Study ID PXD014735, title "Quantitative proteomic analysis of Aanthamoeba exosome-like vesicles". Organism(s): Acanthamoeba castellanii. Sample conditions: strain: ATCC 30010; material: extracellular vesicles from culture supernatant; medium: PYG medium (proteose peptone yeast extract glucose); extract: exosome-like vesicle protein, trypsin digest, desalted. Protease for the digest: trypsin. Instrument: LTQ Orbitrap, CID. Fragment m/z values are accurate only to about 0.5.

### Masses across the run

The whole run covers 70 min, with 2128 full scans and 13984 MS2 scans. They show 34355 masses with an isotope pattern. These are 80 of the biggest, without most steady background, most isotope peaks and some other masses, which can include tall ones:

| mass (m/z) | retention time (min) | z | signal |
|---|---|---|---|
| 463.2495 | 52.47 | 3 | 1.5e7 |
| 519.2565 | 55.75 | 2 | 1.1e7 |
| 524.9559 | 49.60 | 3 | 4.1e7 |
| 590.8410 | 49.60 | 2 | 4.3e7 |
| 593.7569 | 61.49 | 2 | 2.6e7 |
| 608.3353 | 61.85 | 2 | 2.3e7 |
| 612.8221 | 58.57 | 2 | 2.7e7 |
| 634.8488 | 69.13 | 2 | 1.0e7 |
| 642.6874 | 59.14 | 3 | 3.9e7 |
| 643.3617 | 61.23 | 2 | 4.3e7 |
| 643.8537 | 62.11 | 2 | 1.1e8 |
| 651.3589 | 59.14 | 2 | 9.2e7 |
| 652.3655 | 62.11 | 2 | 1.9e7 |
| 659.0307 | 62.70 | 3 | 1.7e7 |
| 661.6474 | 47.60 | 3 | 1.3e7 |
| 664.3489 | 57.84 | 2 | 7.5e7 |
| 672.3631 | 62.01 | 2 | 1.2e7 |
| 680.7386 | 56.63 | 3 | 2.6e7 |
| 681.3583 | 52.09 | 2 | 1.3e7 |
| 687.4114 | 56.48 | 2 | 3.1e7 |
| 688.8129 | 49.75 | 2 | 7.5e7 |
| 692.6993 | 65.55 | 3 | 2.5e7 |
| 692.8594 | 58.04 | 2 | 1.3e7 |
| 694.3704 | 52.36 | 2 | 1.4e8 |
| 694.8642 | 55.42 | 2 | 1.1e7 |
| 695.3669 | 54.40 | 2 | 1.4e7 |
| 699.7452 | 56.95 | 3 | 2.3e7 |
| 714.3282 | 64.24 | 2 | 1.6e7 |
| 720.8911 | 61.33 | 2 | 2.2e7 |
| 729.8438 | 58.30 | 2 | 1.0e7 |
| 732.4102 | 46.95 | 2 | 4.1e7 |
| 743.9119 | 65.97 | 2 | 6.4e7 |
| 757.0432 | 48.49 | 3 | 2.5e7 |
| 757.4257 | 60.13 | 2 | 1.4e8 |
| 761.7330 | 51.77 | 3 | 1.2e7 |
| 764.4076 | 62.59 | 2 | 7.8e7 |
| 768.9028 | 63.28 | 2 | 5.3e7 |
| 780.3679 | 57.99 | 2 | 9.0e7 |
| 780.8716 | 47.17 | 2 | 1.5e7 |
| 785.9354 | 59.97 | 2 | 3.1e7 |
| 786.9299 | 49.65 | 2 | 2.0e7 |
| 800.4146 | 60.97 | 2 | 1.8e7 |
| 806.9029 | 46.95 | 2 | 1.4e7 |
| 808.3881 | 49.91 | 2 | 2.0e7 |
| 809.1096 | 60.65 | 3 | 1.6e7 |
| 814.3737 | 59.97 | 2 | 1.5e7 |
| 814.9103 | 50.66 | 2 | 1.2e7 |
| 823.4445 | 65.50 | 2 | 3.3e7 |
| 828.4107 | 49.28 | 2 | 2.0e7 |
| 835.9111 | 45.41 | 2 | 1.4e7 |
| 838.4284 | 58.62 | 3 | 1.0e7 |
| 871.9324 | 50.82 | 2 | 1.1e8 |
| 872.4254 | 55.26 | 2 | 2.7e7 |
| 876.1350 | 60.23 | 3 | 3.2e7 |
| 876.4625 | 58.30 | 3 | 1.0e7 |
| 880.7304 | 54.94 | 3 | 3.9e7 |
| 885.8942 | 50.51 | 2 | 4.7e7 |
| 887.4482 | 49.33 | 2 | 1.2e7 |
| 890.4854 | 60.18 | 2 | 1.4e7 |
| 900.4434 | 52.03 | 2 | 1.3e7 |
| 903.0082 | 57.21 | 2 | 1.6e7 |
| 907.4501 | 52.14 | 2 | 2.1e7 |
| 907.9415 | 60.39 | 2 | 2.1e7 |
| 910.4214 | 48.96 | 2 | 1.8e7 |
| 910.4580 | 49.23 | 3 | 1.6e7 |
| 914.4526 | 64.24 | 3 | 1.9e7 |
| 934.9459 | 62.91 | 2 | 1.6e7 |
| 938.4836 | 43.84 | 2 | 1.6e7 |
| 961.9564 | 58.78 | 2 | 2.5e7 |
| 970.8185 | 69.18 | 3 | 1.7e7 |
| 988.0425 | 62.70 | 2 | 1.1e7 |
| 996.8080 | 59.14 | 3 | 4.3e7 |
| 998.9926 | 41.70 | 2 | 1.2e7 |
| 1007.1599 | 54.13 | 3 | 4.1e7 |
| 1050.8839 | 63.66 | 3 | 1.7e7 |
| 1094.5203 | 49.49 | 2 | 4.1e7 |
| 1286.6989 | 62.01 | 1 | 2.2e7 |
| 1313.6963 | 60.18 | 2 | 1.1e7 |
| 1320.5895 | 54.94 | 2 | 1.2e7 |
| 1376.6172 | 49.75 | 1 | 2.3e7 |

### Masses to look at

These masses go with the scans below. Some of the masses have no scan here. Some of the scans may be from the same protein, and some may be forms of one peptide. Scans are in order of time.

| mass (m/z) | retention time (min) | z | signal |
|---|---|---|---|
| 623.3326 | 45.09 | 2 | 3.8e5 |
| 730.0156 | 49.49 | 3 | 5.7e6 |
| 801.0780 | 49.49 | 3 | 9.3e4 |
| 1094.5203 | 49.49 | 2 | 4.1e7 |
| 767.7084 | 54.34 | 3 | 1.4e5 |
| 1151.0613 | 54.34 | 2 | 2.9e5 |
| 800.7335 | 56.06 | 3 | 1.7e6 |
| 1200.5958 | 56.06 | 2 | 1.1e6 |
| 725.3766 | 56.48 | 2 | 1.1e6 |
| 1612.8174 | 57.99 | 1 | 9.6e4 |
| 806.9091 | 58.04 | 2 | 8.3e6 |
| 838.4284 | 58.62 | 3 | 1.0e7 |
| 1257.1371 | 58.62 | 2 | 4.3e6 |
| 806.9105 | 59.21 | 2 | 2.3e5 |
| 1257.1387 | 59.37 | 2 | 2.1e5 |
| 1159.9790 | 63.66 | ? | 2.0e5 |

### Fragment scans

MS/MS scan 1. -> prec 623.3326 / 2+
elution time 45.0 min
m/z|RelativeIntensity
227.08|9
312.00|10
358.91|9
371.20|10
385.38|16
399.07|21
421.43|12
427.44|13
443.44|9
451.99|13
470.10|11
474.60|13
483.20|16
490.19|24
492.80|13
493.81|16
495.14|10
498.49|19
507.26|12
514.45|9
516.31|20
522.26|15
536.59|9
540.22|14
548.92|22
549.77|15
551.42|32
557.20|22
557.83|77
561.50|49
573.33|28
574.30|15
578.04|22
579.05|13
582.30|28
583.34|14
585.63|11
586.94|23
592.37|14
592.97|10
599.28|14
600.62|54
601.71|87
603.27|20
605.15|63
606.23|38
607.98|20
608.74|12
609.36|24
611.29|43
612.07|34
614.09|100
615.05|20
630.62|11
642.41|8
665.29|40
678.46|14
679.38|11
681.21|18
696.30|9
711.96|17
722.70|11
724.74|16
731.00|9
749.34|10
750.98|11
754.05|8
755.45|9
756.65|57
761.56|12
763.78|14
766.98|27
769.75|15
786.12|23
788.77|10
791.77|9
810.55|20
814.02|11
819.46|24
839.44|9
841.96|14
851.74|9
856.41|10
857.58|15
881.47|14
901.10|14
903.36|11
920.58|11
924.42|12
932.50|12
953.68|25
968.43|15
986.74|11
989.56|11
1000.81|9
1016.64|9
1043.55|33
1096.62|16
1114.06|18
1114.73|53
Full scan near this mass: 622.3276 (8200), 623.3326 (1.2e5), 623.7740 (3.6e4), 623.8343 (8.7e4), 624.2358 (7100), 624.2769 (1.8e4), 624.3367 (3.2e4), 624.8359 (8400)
Top candidate: IVLTAEETEGAL (confident, 99%)
Protein: Leucine-binding protein domain-containing protein (ACA1_279470, L8H749)
Peak annotations:
614.09: precursor-18^2
756.65: b7
1114.73: b11
1043.55: b10
609.36: b6-18
819.46: y8
490.19: y5
498.49: b5
1096.62: b11-18
857.58: b8
427.44: b4
920.58: y9
839.44: b8-18

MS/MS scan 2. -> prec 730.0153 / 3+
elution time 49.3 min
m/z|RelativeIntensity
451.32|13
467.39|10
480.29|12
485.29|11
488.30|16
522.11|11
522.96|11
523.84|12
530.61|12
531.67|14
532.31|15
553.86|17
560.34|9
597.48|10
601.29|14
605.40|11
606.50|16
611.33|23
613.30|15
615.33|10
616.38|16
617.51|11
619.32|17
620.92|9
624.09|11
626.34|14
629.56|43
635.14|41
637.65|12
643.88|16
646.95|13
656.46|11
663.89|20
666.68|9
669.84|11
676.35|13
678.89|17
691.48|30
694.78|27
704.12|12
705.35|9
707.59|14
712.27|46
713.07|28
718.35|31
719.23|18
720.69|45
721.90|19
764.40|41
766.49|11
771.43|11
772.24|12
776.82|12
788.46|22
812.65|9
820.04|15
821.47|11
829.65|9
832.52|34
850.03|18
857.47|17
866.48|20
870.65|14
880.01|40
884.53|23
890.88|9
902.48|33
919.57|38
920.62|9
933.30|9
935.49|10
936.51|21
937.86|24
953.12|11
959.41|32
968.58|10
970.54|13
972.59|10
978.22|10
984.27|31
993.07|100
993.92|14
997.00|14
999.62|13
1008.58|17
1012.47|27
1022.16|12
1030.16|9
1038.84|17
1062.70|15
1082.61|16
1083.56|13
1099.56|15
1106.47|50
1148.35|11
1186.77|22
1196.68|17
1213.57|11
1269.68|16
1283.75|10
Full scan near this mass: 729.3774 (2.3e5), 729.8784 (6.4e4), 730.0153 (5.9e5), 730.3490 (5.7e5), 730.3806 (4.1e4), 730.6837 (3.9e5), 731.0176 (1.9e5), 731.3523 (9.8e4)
Top candidate: TAEETEGALGFYSTDGELLGK (confident, 99%)
Protein: Leucine-binding protein domain-containing protein (ACA1_279470, L8H749)
Peak annotations:
993.07: b19^2
1106.47: b11
764.40: y15^2
635.14: b12^2 or y12-18^2
919.57: y9
832.52: y8
902.48: b9
959.41: b10
718.35: b7
984.27: b19-18^2
936.51: b18^2
719.23: b7 iso1
678.89: b13^2
553.86: b11^2
1008.58: y19^2
1082.61: y10
643.88: y12^2
1269.68: b12 or y12-17
616.38: y6
532.31: b5
1083.56: y10 iso1
480.29: b10^2
615.33: y11^2
920.62: y9 iso1

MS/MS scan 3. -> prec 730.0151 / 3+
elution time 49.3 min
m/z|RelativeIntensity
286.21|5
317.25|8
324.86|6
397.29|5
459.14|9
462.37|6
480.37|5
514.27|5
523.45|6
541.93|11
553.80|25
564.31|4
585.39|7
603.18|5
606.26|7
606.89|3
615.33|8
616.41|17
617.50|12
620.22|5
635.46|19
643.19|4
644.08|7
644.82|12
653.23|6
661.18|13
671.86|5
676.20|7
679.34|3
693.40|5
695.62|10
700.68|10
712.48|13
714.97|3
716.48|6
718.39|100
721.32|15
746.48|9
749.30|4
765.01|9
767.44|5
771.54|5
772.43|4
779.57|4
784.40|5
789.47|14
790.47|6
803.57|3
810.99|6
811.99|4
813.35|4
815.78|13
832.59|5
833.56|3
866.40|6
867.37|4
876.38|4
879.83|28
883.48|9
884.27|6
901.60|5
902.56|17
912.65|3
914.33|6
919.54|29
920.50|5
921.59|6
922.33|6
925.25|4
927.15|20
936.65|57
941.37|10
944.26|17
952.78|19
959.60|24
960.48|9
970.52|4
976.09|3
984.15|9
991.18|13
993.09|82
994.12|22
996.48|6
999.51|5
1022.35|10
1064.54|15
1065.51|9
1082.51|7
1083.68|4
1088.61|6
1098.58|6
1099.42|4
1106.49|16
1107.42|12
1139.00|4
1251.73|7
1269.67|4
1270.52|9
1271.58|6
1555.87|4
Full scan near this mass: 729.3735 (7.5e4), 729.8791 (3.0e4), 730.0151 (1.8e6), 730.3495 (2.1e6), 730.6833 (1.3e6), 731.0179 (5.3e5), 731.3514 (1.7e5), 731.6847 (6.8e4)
The same precursor as scan 2 and at about the same time. The peaks in common include that scan's b18^2, b19^2, y6, y8, y9, y10, y11^2 and y12^2.
Top candidate: TAEETEGALGFYSTDGELLGK (confident, 99%)
Protein: Leucine-binding protein domain-containing protein (ACA1_279470, L8H749)
Peak annotations:
718.39: b7
993.09: b19^2
936.65: b18^2
919.54: y9
879.83: y17^2 or b17^2
553.80: b11^2
959.60: b10
944.26: y18^2
616.41: y6
902.56: b9 or y9-17
1106.49: b11
789.47: b8
661.18: b6
815.78: b16^2
1107.42: b11 iso1
541.93: y10^2
700.68: y13^2
960.48: b10 iso1
984.15: b19-18^2
317.25: y3
615.33: y11^2
644.08: y12^2
1082.51: y10
1088.61: b11-18
790.47: b8 iso1
514.27: b5-18
480.37: b10^2
832.59: y8
901.60: y9-18
920.50: y9 iso1
1083.68: y10 iso1
1269.67: b12

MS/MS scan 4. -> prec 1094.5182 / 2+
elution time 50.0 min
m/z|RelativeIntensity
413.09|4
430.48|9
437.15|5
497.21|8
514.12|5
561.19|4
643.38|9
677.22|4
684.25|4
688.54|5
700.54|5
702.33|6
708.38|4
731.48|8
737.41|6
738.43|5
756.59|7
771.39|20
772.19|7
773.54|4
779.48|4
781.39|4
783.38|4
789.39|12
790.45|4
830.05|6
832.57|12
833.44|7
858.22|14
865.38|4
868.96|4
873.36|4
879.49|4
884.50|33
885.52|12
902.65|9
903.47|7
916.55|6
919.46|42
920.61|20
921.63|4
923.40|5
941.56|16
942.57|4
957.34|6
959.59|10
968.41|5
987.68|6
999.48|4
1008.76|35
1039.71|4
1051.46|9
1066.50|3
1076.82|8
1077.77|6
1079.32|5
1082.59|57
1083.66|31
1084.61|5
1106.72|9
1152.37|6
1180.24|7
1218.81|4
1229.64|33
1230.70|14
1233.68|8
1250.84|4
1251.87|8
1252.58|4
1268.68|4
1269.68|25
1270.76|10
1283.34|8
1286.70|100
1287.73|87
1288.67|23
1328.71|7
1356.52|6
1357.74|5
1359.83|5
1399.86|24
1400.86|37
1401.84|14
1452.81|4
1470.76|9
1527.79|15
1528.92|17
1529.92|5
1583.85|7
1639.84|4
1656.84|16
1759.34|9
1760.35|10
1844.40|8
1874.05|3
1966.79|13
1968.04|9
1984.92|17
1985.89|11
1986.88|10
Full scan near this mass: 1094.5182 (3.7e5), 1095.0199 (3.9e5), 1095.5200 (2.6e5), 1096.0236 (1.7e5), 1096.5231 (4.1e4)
Same neutral mass as scan 3, in a different charge state. Shared peaks include that scan's b8, b10, y8, y9, y10 and y13^2.
Top candidate: TAEETEGALGFYSTDGELLGK (confident, 99%)
Protein: Leucine-binding protein domain-containing protein (ACA1_279470, L8H749)
Peak annotations:
1286.70: y12
1287.73: y12 iso1
1082.59: y10
919.46: y9
1008.76: y19^2
1229.64: y11
884.50: b9-18
1083.66: y10 iso1
1269.68: b12 or y12-17
1399.86: y13
771.39: b8-18
920.61: y9 iso1
1528.92: y15 iso1
1984.92: b19
941.56: b10-18
1656.84: y16
1527.79: y15
1230.70: y11 iso1
885.52: b9-18 iso1
832.57: y8
789.39: b8
1985.89: b19 iso1
959.59: b10
643.38: b6-18
1470.76: y14
430.48: y4
731.48: y7
833.44: y8 iso1
1328.71: a13
1356.52: b13
700.54: y13^2
879.49: y17^2
1452.81: y14-18
1268.68: y12-18
942.57: b10-18 iso1
1639.84: y16-17
790.45: b8 iso1

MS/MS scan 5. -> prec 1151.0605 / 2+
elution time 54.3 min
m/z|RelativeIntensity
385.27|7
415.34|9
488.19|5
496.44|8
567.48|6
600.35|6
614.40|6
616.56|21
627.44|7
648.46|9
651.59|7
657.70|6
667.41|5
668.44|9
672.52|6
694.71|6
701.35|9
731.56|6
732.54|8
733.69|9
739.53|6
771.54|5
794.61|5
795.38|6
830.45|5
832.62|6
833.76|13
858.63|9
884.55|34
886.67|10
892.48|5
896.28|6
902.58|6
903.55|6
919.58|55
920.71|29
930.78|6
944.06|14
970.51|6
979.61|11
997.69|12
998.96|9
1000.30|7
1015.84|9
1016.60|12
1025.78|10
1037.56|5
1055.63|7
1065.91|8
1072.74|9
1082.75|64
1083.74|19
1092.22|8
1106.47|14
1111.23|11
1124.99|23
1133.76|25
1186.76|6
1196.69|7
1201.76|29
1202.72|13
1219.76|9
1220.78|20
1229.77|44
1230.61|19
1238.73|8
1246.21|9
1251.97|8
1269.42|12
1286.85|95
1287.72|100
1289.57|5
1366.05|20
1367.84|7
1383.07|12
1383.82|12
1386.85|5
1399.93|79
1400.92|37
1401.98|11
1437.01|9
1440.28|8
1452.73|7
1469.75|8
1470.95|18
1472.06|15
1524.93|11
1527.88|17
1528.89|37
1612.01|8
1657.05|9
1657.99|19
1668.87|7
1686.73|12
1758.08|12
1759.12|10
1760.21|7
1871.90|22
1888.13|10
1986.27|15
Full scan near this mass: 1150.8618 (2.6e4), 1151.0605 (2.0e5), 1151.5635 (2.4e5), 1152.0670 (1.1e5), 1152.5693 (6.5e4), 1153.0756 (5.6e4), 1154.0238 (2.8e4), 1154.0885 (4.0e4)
Against scan 2, the neutral mass is about 113.08 Da heavier. Shared peaks include scan 2's y6, y8, y9 and y10. Moved by the same mass: that scan's b10 to 1072.74 (b11 here), b11 to 1219.76 (b12 here).
Top candidate: LTAEETEGALGFYSTDGELLGK (confident, 99%)
Protein: Leucine-binding protein domain-containing protein (ACA1_279470, L8H749)
Peak annotations:
1286.85: y12
1399.93: y13
1082.75: y10
919.58: y9
1229.77: y11
1400.92: y13 iso1
884.55: b9-18
920.71: y9 iso1
1201.76: b12-18
1871.90: b18
616.56: y6
1083.74: y10 iso1
1230.61: y11 iso1
1657.99: a16
1470.95: y14
1527.88: y15
1472.06: y14 iso1
944.06: y18^2
1202.72: b12-18 iso1
997.69: b10-18
1758.08: y17
1759.12: y17 iso1
1072.74: b11
1657.05: y16
415.34: b4
1219.76: b12
1469.75: b14
627.44: b6-18
1055.63: b11-17
1668.87: b16-17
832.62: y8
731.56: y7

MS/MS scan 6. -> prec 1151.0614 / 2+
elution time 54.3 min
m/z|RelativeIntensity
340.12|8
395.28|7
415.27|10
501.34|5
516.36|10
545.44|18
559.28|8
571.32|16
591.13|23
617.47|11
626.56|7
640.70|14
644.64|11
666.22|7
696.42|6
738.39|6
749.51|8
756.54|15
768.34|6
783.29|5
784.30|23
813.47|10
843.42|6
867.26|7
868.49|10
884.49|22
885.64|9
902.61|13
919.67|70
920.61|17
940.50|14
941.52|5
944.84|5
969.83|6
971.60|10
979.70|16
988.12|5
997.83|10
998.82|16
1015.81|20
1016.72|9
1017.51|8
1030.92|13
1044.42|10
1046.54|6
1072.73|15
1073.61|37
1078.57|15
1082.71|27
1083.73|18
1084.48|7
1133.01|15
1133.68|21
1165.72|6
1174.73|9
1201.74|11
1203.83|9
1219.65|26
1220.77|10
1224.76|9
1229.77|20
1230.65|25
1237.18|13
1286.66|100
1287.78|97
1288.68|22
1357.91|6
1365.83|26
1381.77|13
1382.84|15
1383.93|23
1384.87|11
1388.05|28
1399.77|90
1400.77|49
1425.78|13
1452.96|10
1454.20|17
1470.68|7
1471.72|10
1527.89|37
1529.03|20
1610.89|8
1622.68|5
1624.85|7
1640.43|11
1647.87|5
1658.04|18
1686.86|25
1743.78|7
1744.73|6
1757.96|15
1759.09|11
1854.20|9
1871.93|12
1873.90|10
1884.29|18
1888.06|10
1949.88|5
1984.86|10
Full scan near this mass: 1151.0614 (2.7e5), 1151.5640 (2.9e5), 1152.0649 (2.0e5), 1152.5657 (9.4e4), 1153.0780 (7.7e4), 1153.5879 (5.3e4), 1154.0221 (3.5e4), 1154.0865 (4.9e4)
Same precursor as scan 5 and at about the same time. The peaks in common include that scan's y9, y10, y11, y12, y13, y14, y15 and y17.
Top candidate: LTAEETEGALGFYSTDGELLGK (confident, 99%)
Protein: Leucine-binding protein domain-containing protein (ACA1_279470, L8H749)
Peak annotations:
1286.66: y12
1287.78: y12 iso1
1399.77: y13
919.67: y9
1400.77: y13 iso1
1527.89: y15
1082.71: y10
1219.65: b12
884.49: b9-18
1229.77: y11
1015.81: b10
1529.03: y15 iso1
1083.73: y10 iso1
920.61: y9 iso1
1072.73: b11
756.54: b7-18
1382.84: b13
1757.96: y17
1381.77: y13-18
902.61: b9
1871.93: b18
1759.09: y17 iso1
1201.74: b12-18
617.47: a6
813.47: b8-18
1220.77: b12 iso1
516.36: a5
1984.86: b19
415.27: b4
1016.72: b10 iso1
885.64: b9-18 iso1
559.28: y5
1470.68: y14

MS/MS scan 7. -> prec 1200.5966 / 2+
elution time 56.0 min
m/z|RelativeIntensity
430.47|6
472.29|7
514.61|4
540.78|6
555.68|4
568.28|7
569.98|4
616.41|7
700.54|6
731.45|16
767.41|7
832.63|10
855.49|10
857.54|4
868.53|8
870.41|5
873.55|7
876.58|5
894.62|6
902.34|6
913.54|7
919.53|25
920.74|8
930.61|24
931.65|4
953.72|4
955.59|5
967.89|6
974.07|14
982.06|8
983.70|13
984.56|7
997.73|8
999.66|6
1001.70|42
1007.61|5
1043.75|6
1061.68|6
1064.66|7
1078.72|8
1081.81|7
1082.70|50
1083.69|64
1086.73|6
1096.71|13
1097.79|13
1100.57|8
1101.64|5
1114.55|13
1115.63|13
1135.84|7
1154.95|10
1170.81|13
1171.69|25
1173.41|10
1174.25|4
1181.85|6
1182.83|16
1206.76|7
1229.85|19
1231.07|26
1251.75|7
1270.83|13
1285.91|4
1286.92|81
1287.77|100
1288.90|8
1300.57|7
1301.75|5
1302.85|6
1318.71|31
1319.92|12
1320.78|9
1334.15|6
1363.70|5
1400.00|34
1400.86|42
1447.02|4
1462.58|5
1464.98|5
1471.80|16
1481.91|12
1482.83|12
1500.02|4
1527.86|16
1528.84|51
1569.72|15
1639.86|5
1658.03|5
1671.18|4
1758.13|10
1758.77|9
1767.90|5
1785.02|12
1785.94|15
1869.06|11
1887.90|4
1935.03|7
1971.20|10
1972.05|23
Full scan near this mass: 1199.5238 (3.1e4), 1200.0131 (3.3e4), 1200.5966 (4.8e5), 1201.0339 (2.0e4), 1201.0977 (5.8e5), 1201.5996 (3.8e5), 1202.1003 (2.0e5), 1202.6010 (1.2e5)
Compared with scan 6, the neutral mass is about 99.07 Da heavier. Recurring here: that scan's y9, y10, y11, y12, y13, y15 and y17. Shifted by that mass: scan 6's b4 to 514.61 (b5 here), b9 to 1001.70 (b10 here), b10 to 1114.55 (b11 here), b11 to 1171.69 (b12 here), b12 to 1318.71 (b13 here).
Top candidate: VLTAEETEGALGFYSTDGELLGK (confident, 99%)
Protein: Leucine-binding protein domain-containing protein (ACA1_279470, L8H749)
Peak annotations:
1286.92: y12
1082.70: y10
1001.70: b10
1400.00: y13
1318.71: b13
919.53: y9
1171.69: b12
930.61: b9
1229.85: y11
1527.86: y15
731.45: y7
1785.94: b17 iso1
1114.55: b11
983.70: b10-18
1096.71: b11-18
1785.02: b17
1482.83: b14 iso1
1481.91: b14
1869.06: y18-18
1758.13: y17
832.63: y8
1971.20: b19
855.49: b8-18
616.41: y6
984.56: b10-18 iso1
1064.66: y10-18
873.55: b8
1086.73: a11
700.54: y13^2
430.47: y4
1639.86: y16-17
931.65: b9 iso1
514.61: b5

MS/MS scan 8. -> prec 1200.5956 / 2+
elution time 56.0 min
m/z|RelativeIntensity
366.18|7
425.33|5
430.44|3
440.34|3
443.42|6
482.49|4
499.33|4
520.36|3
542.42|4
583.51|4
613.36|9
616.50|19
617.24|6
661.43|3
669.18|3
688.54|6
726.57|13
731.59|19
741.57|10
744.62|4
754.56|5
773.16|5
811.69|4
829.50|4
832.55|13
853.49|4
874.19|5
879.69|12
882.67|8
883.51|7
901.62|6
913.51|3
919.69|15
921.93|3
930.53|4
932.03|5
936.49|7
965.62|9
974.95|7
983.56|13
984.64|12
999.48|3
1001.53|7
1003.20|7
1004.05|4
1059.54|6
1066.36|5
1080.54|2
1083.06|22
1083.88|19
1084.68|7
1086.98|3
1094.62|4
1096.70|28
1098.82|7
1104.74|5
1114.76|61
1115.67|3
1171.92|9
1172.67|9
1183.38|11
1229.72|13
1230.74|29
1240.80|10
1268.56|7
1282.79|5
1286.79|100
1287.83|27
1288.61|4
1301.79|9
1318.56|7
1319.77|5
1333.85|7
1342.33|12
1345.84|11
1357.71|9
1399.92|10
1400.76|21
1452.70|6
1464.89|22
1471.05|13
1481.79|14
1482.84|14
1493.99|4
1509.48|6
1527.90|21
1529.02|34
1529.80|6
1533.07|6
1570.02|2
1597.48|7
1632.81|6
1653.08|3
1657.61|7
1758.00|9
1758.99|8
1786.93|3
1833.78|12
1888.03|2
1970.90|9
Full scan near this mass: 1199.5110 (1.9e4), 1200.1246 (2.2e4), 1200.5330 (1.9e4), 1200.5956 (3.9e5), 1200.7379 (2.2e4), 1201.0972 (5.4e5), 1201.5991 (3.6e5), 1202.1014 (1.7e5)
Same precursor as scan 7 and at about the same time. The peaks in common include scan 7's y7, y8, y9, y11, y12, y13, y15 and y17.
Top candidate: VLTAEETEGALGFYSTDGELLGK (confident, 99%)
Protein: Leucine-binding protein domain-containing protein (ACA1_279470, L8H749)
Peak annotations:
1286.79: y12
1114.76: b11
1096.70: b11-18
1287.83: y12 iso1
1527.90: y15
731.59: y7
616.50: y6
919.69: y9
1482.84: b14 iso1
1481.79: b14
1229.72: y11
983.56: b10-18
726.57: b7-18
832.55: y8
1471.05: y14
879.69: y17^2
1399.92: y13
1758.00: y17
1970.90: b19
1758.99: y17 iso1
1001.53: b10
901.62: y9-18
744.62: b7
930.53: b9
542.42: y5-17
1094.62: y21^2
430.44: y4
1115.67: b11 iso1

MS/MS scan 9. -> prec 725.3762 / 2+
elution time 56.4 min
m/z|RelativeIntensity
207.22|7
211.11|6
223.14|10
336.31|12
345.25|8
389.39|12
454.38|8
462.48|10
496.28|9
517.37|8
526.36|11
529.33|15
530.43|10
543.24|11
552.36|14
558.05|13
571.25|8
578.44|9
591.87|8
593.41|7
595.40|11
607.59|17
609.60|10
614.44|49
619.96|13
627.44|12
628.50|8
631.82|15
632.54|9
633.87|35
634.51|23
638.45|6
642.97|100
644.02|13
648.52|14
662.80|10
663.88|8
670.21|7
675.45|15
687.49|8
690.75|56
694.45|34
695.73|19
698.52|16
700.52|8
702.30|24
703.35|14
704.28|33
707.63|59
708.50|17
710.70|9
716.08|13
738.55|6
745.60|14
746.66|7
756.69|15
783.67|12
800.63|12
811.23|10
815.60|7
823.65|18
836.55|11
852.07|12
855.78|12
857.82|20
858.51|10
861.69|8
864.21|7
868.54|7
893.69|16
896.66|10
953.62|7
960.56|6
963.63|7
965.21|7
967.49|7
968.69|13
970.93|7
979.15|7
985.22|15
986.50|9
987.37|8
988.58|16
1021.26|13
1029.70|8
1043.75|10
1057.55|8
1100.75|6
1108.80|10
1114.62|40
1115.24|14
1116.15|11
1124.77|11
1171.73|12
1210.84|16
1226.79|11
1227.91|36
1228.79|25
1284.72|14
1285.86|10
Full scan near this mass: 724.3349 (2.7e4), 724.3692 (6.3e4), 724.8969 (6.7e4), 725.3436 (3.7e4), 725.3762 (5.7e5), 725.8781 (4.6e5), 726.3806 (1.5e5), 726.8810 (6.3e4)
Relative to scan 1, the neutral mass is about 204.09 Da heavier. Shared peaks include scan 1's b7, b8, b10 and b11. Moved by the same mass: scan 1's y5 to 694.45 (y7 here), y9 to 1124.77 (y11 here).
Top candidate: IVLTAEETEGALGF (fairly confident, 90%)
Protein: Leucine-binding protein domain-containing protein (ACA1_279470, L8H749)
Peak annotations:
1114.62: b11
1227.91: b12
694.45: y7
1228.79: b12 iso1
857.82: b8
823.65: y8
756.69: b7
1284.72: b13
968.69: b9-18
336.31: y3
389.39: y4-18
627.44: b6
1124.77: y11
223.14: y2
609.60: b6-18
1043.75: b10
1285.86: b13 iso1
593.41: y6
738.55: b7-18

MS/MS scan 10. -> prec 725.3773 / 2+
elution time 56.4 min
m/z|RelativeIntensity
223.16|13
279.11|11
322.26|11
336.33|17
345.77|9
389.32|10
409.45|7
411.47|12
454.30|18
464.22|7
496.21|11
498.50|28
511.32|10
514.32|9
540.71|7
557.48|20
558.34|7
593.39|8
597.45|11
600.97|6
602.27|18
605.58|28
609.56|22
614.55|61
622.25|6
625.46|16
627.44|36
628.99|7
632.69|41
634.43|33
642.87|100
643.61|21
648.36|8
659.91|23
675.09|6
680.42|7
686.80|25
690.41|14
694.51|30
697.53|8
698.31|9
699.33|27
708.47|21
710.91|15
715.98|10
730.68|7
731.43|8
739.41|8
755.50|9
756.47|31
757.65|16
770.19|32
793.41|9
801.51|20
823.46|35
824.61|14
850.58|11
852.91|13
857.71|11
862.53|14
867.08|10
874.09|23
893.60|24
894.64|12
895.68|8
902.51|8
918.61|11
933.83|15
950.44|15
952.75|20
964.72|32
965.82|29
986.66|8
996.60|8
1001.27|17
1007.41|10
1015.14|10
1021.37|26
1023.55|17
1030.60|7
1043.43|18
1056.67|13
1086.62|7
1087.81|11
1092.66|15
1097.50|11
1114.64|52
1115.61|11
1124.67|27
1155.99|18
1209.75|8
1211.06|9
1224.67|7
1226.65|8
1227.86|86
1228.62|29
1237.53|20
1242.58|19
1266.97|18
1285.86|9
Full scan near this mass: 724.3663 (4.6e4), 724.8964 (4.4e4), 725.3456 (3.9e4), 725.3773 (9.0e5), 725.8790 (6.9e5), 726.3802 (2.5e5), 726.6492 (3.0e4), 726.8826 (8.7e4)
Same precursor as scan 9 and at about the same time. Shared peaks include that scan's b11, b12, y2, y3, y6, y7, y8 and y11.
Top candidate: IVLTAEETEGALGF (confident, 99%)
Protein: Leucine-binding protein domain-containing protein (ACA1_279470, L8H749)
Peak annotations:
1227.86: b12
1114.64: b11
627.44: b6
823.46: y8
756.47: b7
694.51: y7
498.50: b5
1124.67: y11
609.56: b6-18
1237.53: y12
1023.55: y10
336.33: y3
757.65: b7 iso1
824.61: y8 iso1
223.16: y2
1115.61: b11 iso1
857.71: b8
389.32: y4-18
593.39: y6
986.66: b9
1209.75: b12-18
409.45: b4-18
464.22: y5
1086.62: a11

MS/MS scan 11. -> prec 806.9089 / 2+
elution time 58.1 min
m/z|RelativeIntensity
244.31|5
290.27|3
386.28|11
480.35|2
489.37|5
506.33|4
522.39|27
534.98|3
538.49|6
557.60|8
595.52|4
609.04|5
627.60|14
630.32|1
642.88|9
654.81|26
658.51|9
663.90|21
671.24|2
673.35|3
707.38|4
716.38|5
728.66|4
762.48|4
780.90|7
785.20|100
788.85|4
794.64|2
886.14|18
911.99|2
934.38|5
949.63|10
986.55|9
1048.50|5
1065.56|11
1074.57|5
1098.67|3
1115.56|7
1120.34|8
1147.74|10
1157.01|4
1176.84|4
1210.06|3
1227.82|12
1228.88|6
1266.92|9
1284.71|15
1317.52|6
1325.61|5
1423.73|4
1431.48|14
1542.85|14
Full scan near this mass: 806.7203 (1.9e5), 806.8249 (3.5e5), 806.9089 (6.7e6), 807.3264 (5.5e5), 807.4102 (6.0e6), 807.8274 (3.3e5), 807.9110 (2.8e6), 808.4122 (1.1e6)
Against scan 9, this peptide measures about 163.07 Da heavier. The peaks in common include that scan's b12 and b13. Shifted by that mass: scan 9's y2 to 386.28 (y3 here).
Top candidate: IVLTAEETEGALGFY (fairly confident, 90%)
Protein: Leucine-binding protein domain-containing protein (ACA1_279470, L8H749)
Peak annotations:
1284.71: b13
627.60: b6 or y6
1227.82: b12
386.28: y3
986.55: y9 or b9
1266.92: b13-18
1115.56: y10
1228.88: b12 iso1
728.66: a7
480.35: b5-18

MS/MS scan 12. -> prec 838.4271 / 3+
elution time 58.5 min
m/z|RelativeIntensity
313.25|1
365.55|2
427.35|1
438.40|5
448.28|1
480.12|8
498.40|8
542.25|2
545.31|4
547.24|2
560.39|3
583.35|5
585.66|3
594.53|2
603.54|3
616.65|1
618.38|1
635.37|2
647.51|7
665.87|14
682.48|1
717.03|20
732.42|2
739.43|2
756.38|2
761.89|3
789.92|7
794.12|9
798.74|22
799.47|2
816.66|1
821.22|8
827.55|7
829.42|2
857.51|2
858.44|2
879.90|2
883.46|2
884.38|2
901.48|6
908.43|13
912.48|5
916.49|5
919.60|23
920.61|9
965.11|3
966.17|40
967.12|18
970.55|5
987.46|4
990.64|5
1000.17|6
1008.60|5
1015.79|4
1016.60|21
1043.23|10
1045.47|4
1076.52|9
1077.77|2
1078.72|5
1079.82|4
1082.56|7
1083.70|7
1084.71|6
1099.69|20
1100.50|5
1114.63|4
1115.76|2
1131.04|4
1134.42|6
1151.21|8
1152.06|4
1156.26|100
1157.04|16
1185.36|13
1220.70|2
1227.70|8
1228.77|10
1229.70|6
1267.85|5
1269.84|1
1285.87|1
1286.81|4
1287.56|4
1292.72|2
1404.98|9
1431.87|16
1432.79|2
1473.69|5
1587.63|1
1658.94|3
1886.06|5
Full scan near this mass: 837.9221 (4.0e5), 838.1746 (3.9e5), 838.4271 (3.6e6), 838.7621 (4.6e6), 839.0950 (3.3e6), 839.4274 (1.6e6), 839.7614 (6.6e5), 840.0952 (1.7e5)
Against scan 7, this peptide measures about 113.08 Da heavier. The peaks in common include that scan's y9, y10 and y12. Shifted by that mass: that scan's b10 to 1114.63 (b11 here), b11 to 1227.70 (b12 here), b13 to 1431.87 (b14 here).
Top candidate: IVLTAEETEGALGFYSTDGELLGK (fairly confident, 90%)
Protein: Leucine-binding protein domain-containing protein (ACA1_279470, L8H749)
Peak annotations:
919.60: y9
1431.87: b14
920.61: y9 iso1
498.40: b5
1151.21: y22^2
1227.70: b12
1082.56: y10
901.48: y9-18
1008.60: y19^2
1114.63: b11
1286.81: y12
857.51: b8
1115.76: b11 iso1
1432.79: b14 iso1
427.35: b4

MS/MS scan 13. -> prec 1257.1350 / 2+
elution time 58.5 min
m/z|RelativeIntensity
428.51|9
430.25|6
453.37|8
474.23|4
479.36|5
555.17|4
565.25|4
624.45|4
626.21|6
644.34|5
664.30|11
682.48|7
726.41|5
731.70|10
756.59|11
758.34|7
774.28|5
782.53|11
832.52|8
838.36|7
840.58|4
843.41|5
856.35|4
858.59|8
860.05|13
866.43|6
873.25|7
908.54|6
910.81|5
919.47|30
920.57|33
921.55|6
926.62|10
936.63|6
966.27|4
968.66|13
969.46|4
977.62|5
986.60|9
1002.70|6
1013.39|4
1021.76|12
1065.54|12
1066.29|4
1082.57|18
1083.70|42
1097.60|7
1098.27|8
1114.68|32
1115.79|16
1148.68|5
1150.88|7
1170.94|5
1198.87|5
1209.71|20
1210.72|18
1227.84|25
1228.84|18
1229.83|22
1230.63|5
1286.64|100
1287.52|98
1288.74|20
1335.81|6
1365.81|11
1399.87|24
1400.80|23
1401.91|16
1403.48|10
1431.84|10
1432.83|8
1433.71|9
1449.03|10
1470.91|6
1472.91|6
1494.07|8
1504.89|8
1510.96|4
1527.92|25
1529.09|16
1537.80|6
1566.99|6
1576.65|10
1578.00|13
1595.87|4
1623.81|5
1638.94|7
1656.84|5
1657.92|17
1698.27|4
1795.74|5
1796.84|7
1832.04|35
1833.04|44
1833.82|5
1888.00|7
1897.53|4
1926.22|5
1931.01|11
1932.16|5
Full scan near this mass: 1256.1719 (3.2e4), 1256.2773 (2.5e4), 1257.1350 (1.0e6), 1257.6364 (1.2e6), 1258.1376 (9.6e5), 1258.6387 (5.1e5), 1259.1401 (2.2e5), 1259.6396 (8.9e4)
Same neutral mass as scan 12, in a different charge state and at about the same time. The peaks in common include that scan's b11, b12, b14, y9, y10 and y12.
Top candidate: IVLTAEETEGALGFYSTDGELLGK (confident, 99%)
Protein: Leucine-binding protein domain-containing protein (ACA1_279470, L8H749)
Peak annotations:
1286.64: y12
1287.52: y12 iso1
1114.68: b11
919.47: y9
1527.92: y15
1227.84: b12
1399.87: y13
1400.80: y13 iso1
1229.83: y11
1209.71: b12-18
1210.72: b12-18 iso1
1082.57: y10
1228.84: b12 iso1
1115.79: b11 iso1
1529.09: y15 iso1
968.66: b9-18
1065.54: y10-17
756.59: b7
731.70: y7
1431.84: b14
986.60: b9
1432.83: b14 iso1
832.52: y8
1638.94: y16-18
430.25: y4
1566.99: a15
1470.91: y14
1656.84: y16
969.46: b9-18 iso1
1510.96: y15-17

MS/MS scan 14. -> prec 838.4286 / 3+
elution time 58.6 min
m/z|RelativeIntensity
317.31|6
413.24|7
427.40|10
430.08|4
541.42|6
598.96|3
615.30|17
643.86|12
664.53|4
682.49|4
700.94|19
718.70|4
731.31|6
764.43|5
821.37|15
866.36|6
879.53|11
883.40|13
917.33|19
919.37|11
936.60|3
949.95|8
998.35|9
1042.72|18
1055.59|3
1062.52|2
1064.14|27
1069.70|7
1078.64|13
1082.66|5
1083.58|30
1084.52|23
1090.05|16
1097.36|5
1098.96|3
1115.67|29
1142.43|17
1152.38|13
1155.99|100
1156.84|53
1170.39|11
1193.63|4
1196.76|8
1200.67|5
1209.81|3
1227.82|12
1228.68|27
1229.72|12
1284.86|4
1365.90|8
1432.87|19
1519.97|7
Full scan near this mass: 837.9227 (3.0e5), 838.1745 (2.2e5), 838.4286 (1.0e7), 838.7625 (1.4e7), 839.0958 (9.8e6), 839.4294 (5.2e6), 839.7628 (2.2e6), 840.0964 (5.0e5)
Same precursor as scan 12 and at about the same time. The peaks in common include scan 12's b4, b12, y9 and y10.
Top candidate: IVLTAEETEGALGFYSTDGELLGK (fairly confident, 90%)
Protein: Leucine-binding protein domain-containing protein (ACA1_279470, L8H749)
Peak annotations:
1155.99: b22^2
1042.72: b20^2
1142.43: y22-18^2
615.30: y11^2
1090.05: b21-18^2
643.86: y12^2
1227.82: b12
919.37: y9
879.53: y17^2
427.40: b4
949.95: b18^2
413.24: y4-17
317.31: y3
731.31: y7
541.42: y5-18
1200.67: y23^2
764.43: y15^2
1082.66: y10
1284.86: b13
1209.81: b12-18

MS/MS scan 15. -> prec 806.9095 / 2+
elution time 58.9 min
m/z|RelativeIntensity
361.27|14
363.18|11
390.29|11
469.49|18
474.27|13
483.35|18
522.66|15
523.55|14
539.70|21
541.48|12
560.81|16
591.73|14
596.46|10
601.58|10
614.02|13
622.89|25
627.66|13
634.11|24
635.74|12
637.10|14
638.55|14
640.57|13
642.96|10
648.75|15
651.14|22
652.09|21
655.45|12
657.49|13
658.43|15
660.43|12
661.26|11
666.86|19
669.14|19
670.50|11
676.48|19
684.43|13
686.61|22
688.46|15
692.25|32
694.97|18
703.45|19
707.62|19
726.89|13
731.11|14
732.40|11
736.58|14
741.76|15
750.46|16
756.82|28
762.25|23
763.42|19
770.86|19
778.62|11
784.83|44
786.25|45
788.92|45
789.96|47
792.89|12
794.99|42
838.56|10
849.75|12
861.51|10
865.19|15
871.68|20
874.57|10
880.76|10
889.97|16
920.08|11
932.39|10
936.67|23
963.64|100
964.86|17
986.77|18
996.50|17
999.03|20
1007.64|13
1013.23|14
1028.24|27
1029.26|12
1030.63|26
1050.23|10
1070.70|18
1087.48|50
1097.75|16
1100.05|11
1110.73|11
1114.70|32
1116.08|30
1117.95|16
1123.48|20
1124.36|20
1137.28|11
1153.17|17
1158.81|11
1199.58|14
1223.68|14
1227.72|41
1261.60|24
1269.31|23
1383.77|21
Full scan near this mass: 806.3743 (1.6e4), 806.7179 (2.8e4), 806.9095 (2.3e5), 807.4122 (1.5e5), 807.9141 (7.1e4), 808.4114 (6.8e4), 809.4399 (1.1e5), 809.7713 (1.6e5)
Top candidate: none found

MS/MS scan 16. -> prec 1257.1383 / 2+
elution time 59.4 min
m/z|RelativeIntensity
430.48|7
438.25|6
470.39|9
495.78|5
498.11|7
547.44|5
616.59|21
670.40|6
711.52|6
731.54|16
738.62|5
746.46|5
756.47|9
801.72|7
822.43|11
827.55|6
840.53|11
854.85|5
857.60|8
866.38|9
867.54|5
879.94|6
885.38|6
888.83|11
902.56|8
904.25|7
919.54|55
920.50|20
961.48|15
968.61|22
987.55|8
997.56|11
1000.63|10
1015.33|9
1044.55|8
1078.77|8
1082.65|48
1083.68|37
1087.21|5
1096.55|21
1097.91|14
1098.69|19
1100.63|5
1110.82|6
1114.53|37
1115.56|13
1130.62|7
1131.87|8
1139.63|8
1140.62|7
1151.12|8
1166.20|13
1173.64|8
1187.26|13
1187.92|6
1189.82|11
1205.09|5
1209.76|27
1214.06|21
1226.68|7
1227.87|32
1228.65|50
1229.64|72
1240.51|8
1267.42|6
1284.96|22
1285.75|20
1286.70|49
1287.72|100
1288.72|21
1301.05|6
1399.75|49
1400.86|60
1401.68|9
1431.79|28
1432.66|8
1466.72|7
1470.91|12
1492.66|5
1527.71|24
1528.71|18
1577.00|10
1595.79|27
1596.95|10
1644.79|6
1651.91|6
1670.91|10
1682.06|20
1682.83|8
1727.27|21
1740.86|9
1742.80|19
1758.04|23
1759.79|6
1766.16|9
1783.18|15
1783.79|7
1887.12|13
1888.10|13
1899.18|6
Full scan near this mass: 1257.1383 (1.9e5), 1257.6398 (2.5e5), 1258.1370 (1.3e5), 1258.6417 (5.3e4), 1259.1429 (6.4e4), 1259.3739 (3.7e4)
Same neutral mass as scan 14, at another charge. The peaks in common include that scan's b12, b13, y7, y9 and y10.
Top candidate: IVLTAEETEGALGFYSTDGELLGK (confident, 99%)
Protein: Leucine-binding protein domain-containing protein (ACA1_279470, L8H749)
Peak annotations:
1229.64: y11
919.54: y9
1399.75: y13
1286.70: y12
1082.65: y10
1083.68: y10 iso1
1114.53: b11
1227.87: b12
1431.79: b14
1209.76: b12-18
1527.71: y15
1758.04: y17
1284.96: b13
968.61: b9-18
616.59: y6
1096.55: b11-18
920.50: y9 iso1
1682.06: b16
1528.71: y15 iso1
731.54: y7
1783.18: b17
1115.56: b11 iso1
1888.10: y18 iso1
1887.12: y18
1470.91: y14
1577.00: b15-18
756.47: b7
470.39: a5
1740.86: y17-17
1151.12: y22^2
1432.66: b14 iso1
902.56: y9-17
857.60: b8
430.48: y4
738.62: b7-18

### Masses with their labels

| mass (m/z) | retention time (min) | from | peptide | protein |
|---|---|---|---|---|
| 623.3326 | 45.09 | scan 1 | IVLTAEETEGAL | Leucine-binding protein domain-containing protein (L8H749) |
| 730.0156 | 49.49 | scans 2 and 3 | TAEETEGALGFYSTDGELLGK | Leucine-binding protein domain-containing protein (L8H749) |
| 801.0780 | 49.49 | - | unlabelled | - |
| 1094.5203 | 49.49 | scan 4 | TAEETEGALGFYSTDGELLGK | Leucine-binding protein domain-containing protein (L8H749) |
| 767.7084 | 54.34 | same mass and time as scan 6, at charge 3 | LTAEETEGALGFYSTDGELLGK | Leucine-binding protein domain-containing protein (L8H749) |
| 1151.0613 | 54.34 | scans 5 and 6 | LTAEETEGALGFYSTDGELLGK | Leucine-binding protein domain-containing protein (L8H749) |
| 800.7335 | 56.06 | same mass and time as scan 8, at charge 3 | VLTAEETEGALGFYSTDGELLGK | Leucine-binding protein domain-containing protein (L8H749) |
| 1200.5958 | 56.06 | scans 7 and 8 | VLTAEETEGALGFYSTDGELLGK | Leucine-binding protein domain-containing protein (L8H749) |
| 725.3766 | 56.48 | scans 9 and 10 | IVLTAEETEGALGF | Leucine-binding protein domain-containing protein (L8H749) |
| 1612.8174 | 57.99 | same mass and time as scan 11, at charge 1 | IVLTAEETEGALGFY | Leucine-binding protein domain-containing protein (L8H749) |
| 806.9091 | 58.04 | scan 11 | IVLTAEETEGALGFY | Leucine-binding protein domain-containing protein (L8H749) |
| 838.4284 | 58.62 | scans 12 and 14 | IVLTAEETEGALGFYSTDGELLGK | Leucine-binding protein domain-containing protein (L8H749) |
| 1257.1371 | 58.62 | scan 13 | IVLTAEETEGALGFYSTDGELLGK | Leucine-binding protein domain-containing protein (L8H749) |
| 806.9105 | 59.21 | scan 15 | unlabelled | - |
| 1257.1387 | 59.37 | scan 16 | IVLTAEETEGALGFYSTDGELLGK | Leucine-binding protein domain-containing protein (L8H749) |
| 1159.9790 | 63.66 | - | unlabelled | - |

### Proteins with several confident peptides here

- Scans 1, 2, 3, 4, 5, 6, 7, 8, 9, 10, 11, 12, 13, 14 and 16: 7 peptides of Leucine-binding protein domain-containing protein (ACA1_279470, L8H749). These scans cover residues 29-52 of its 586 residues.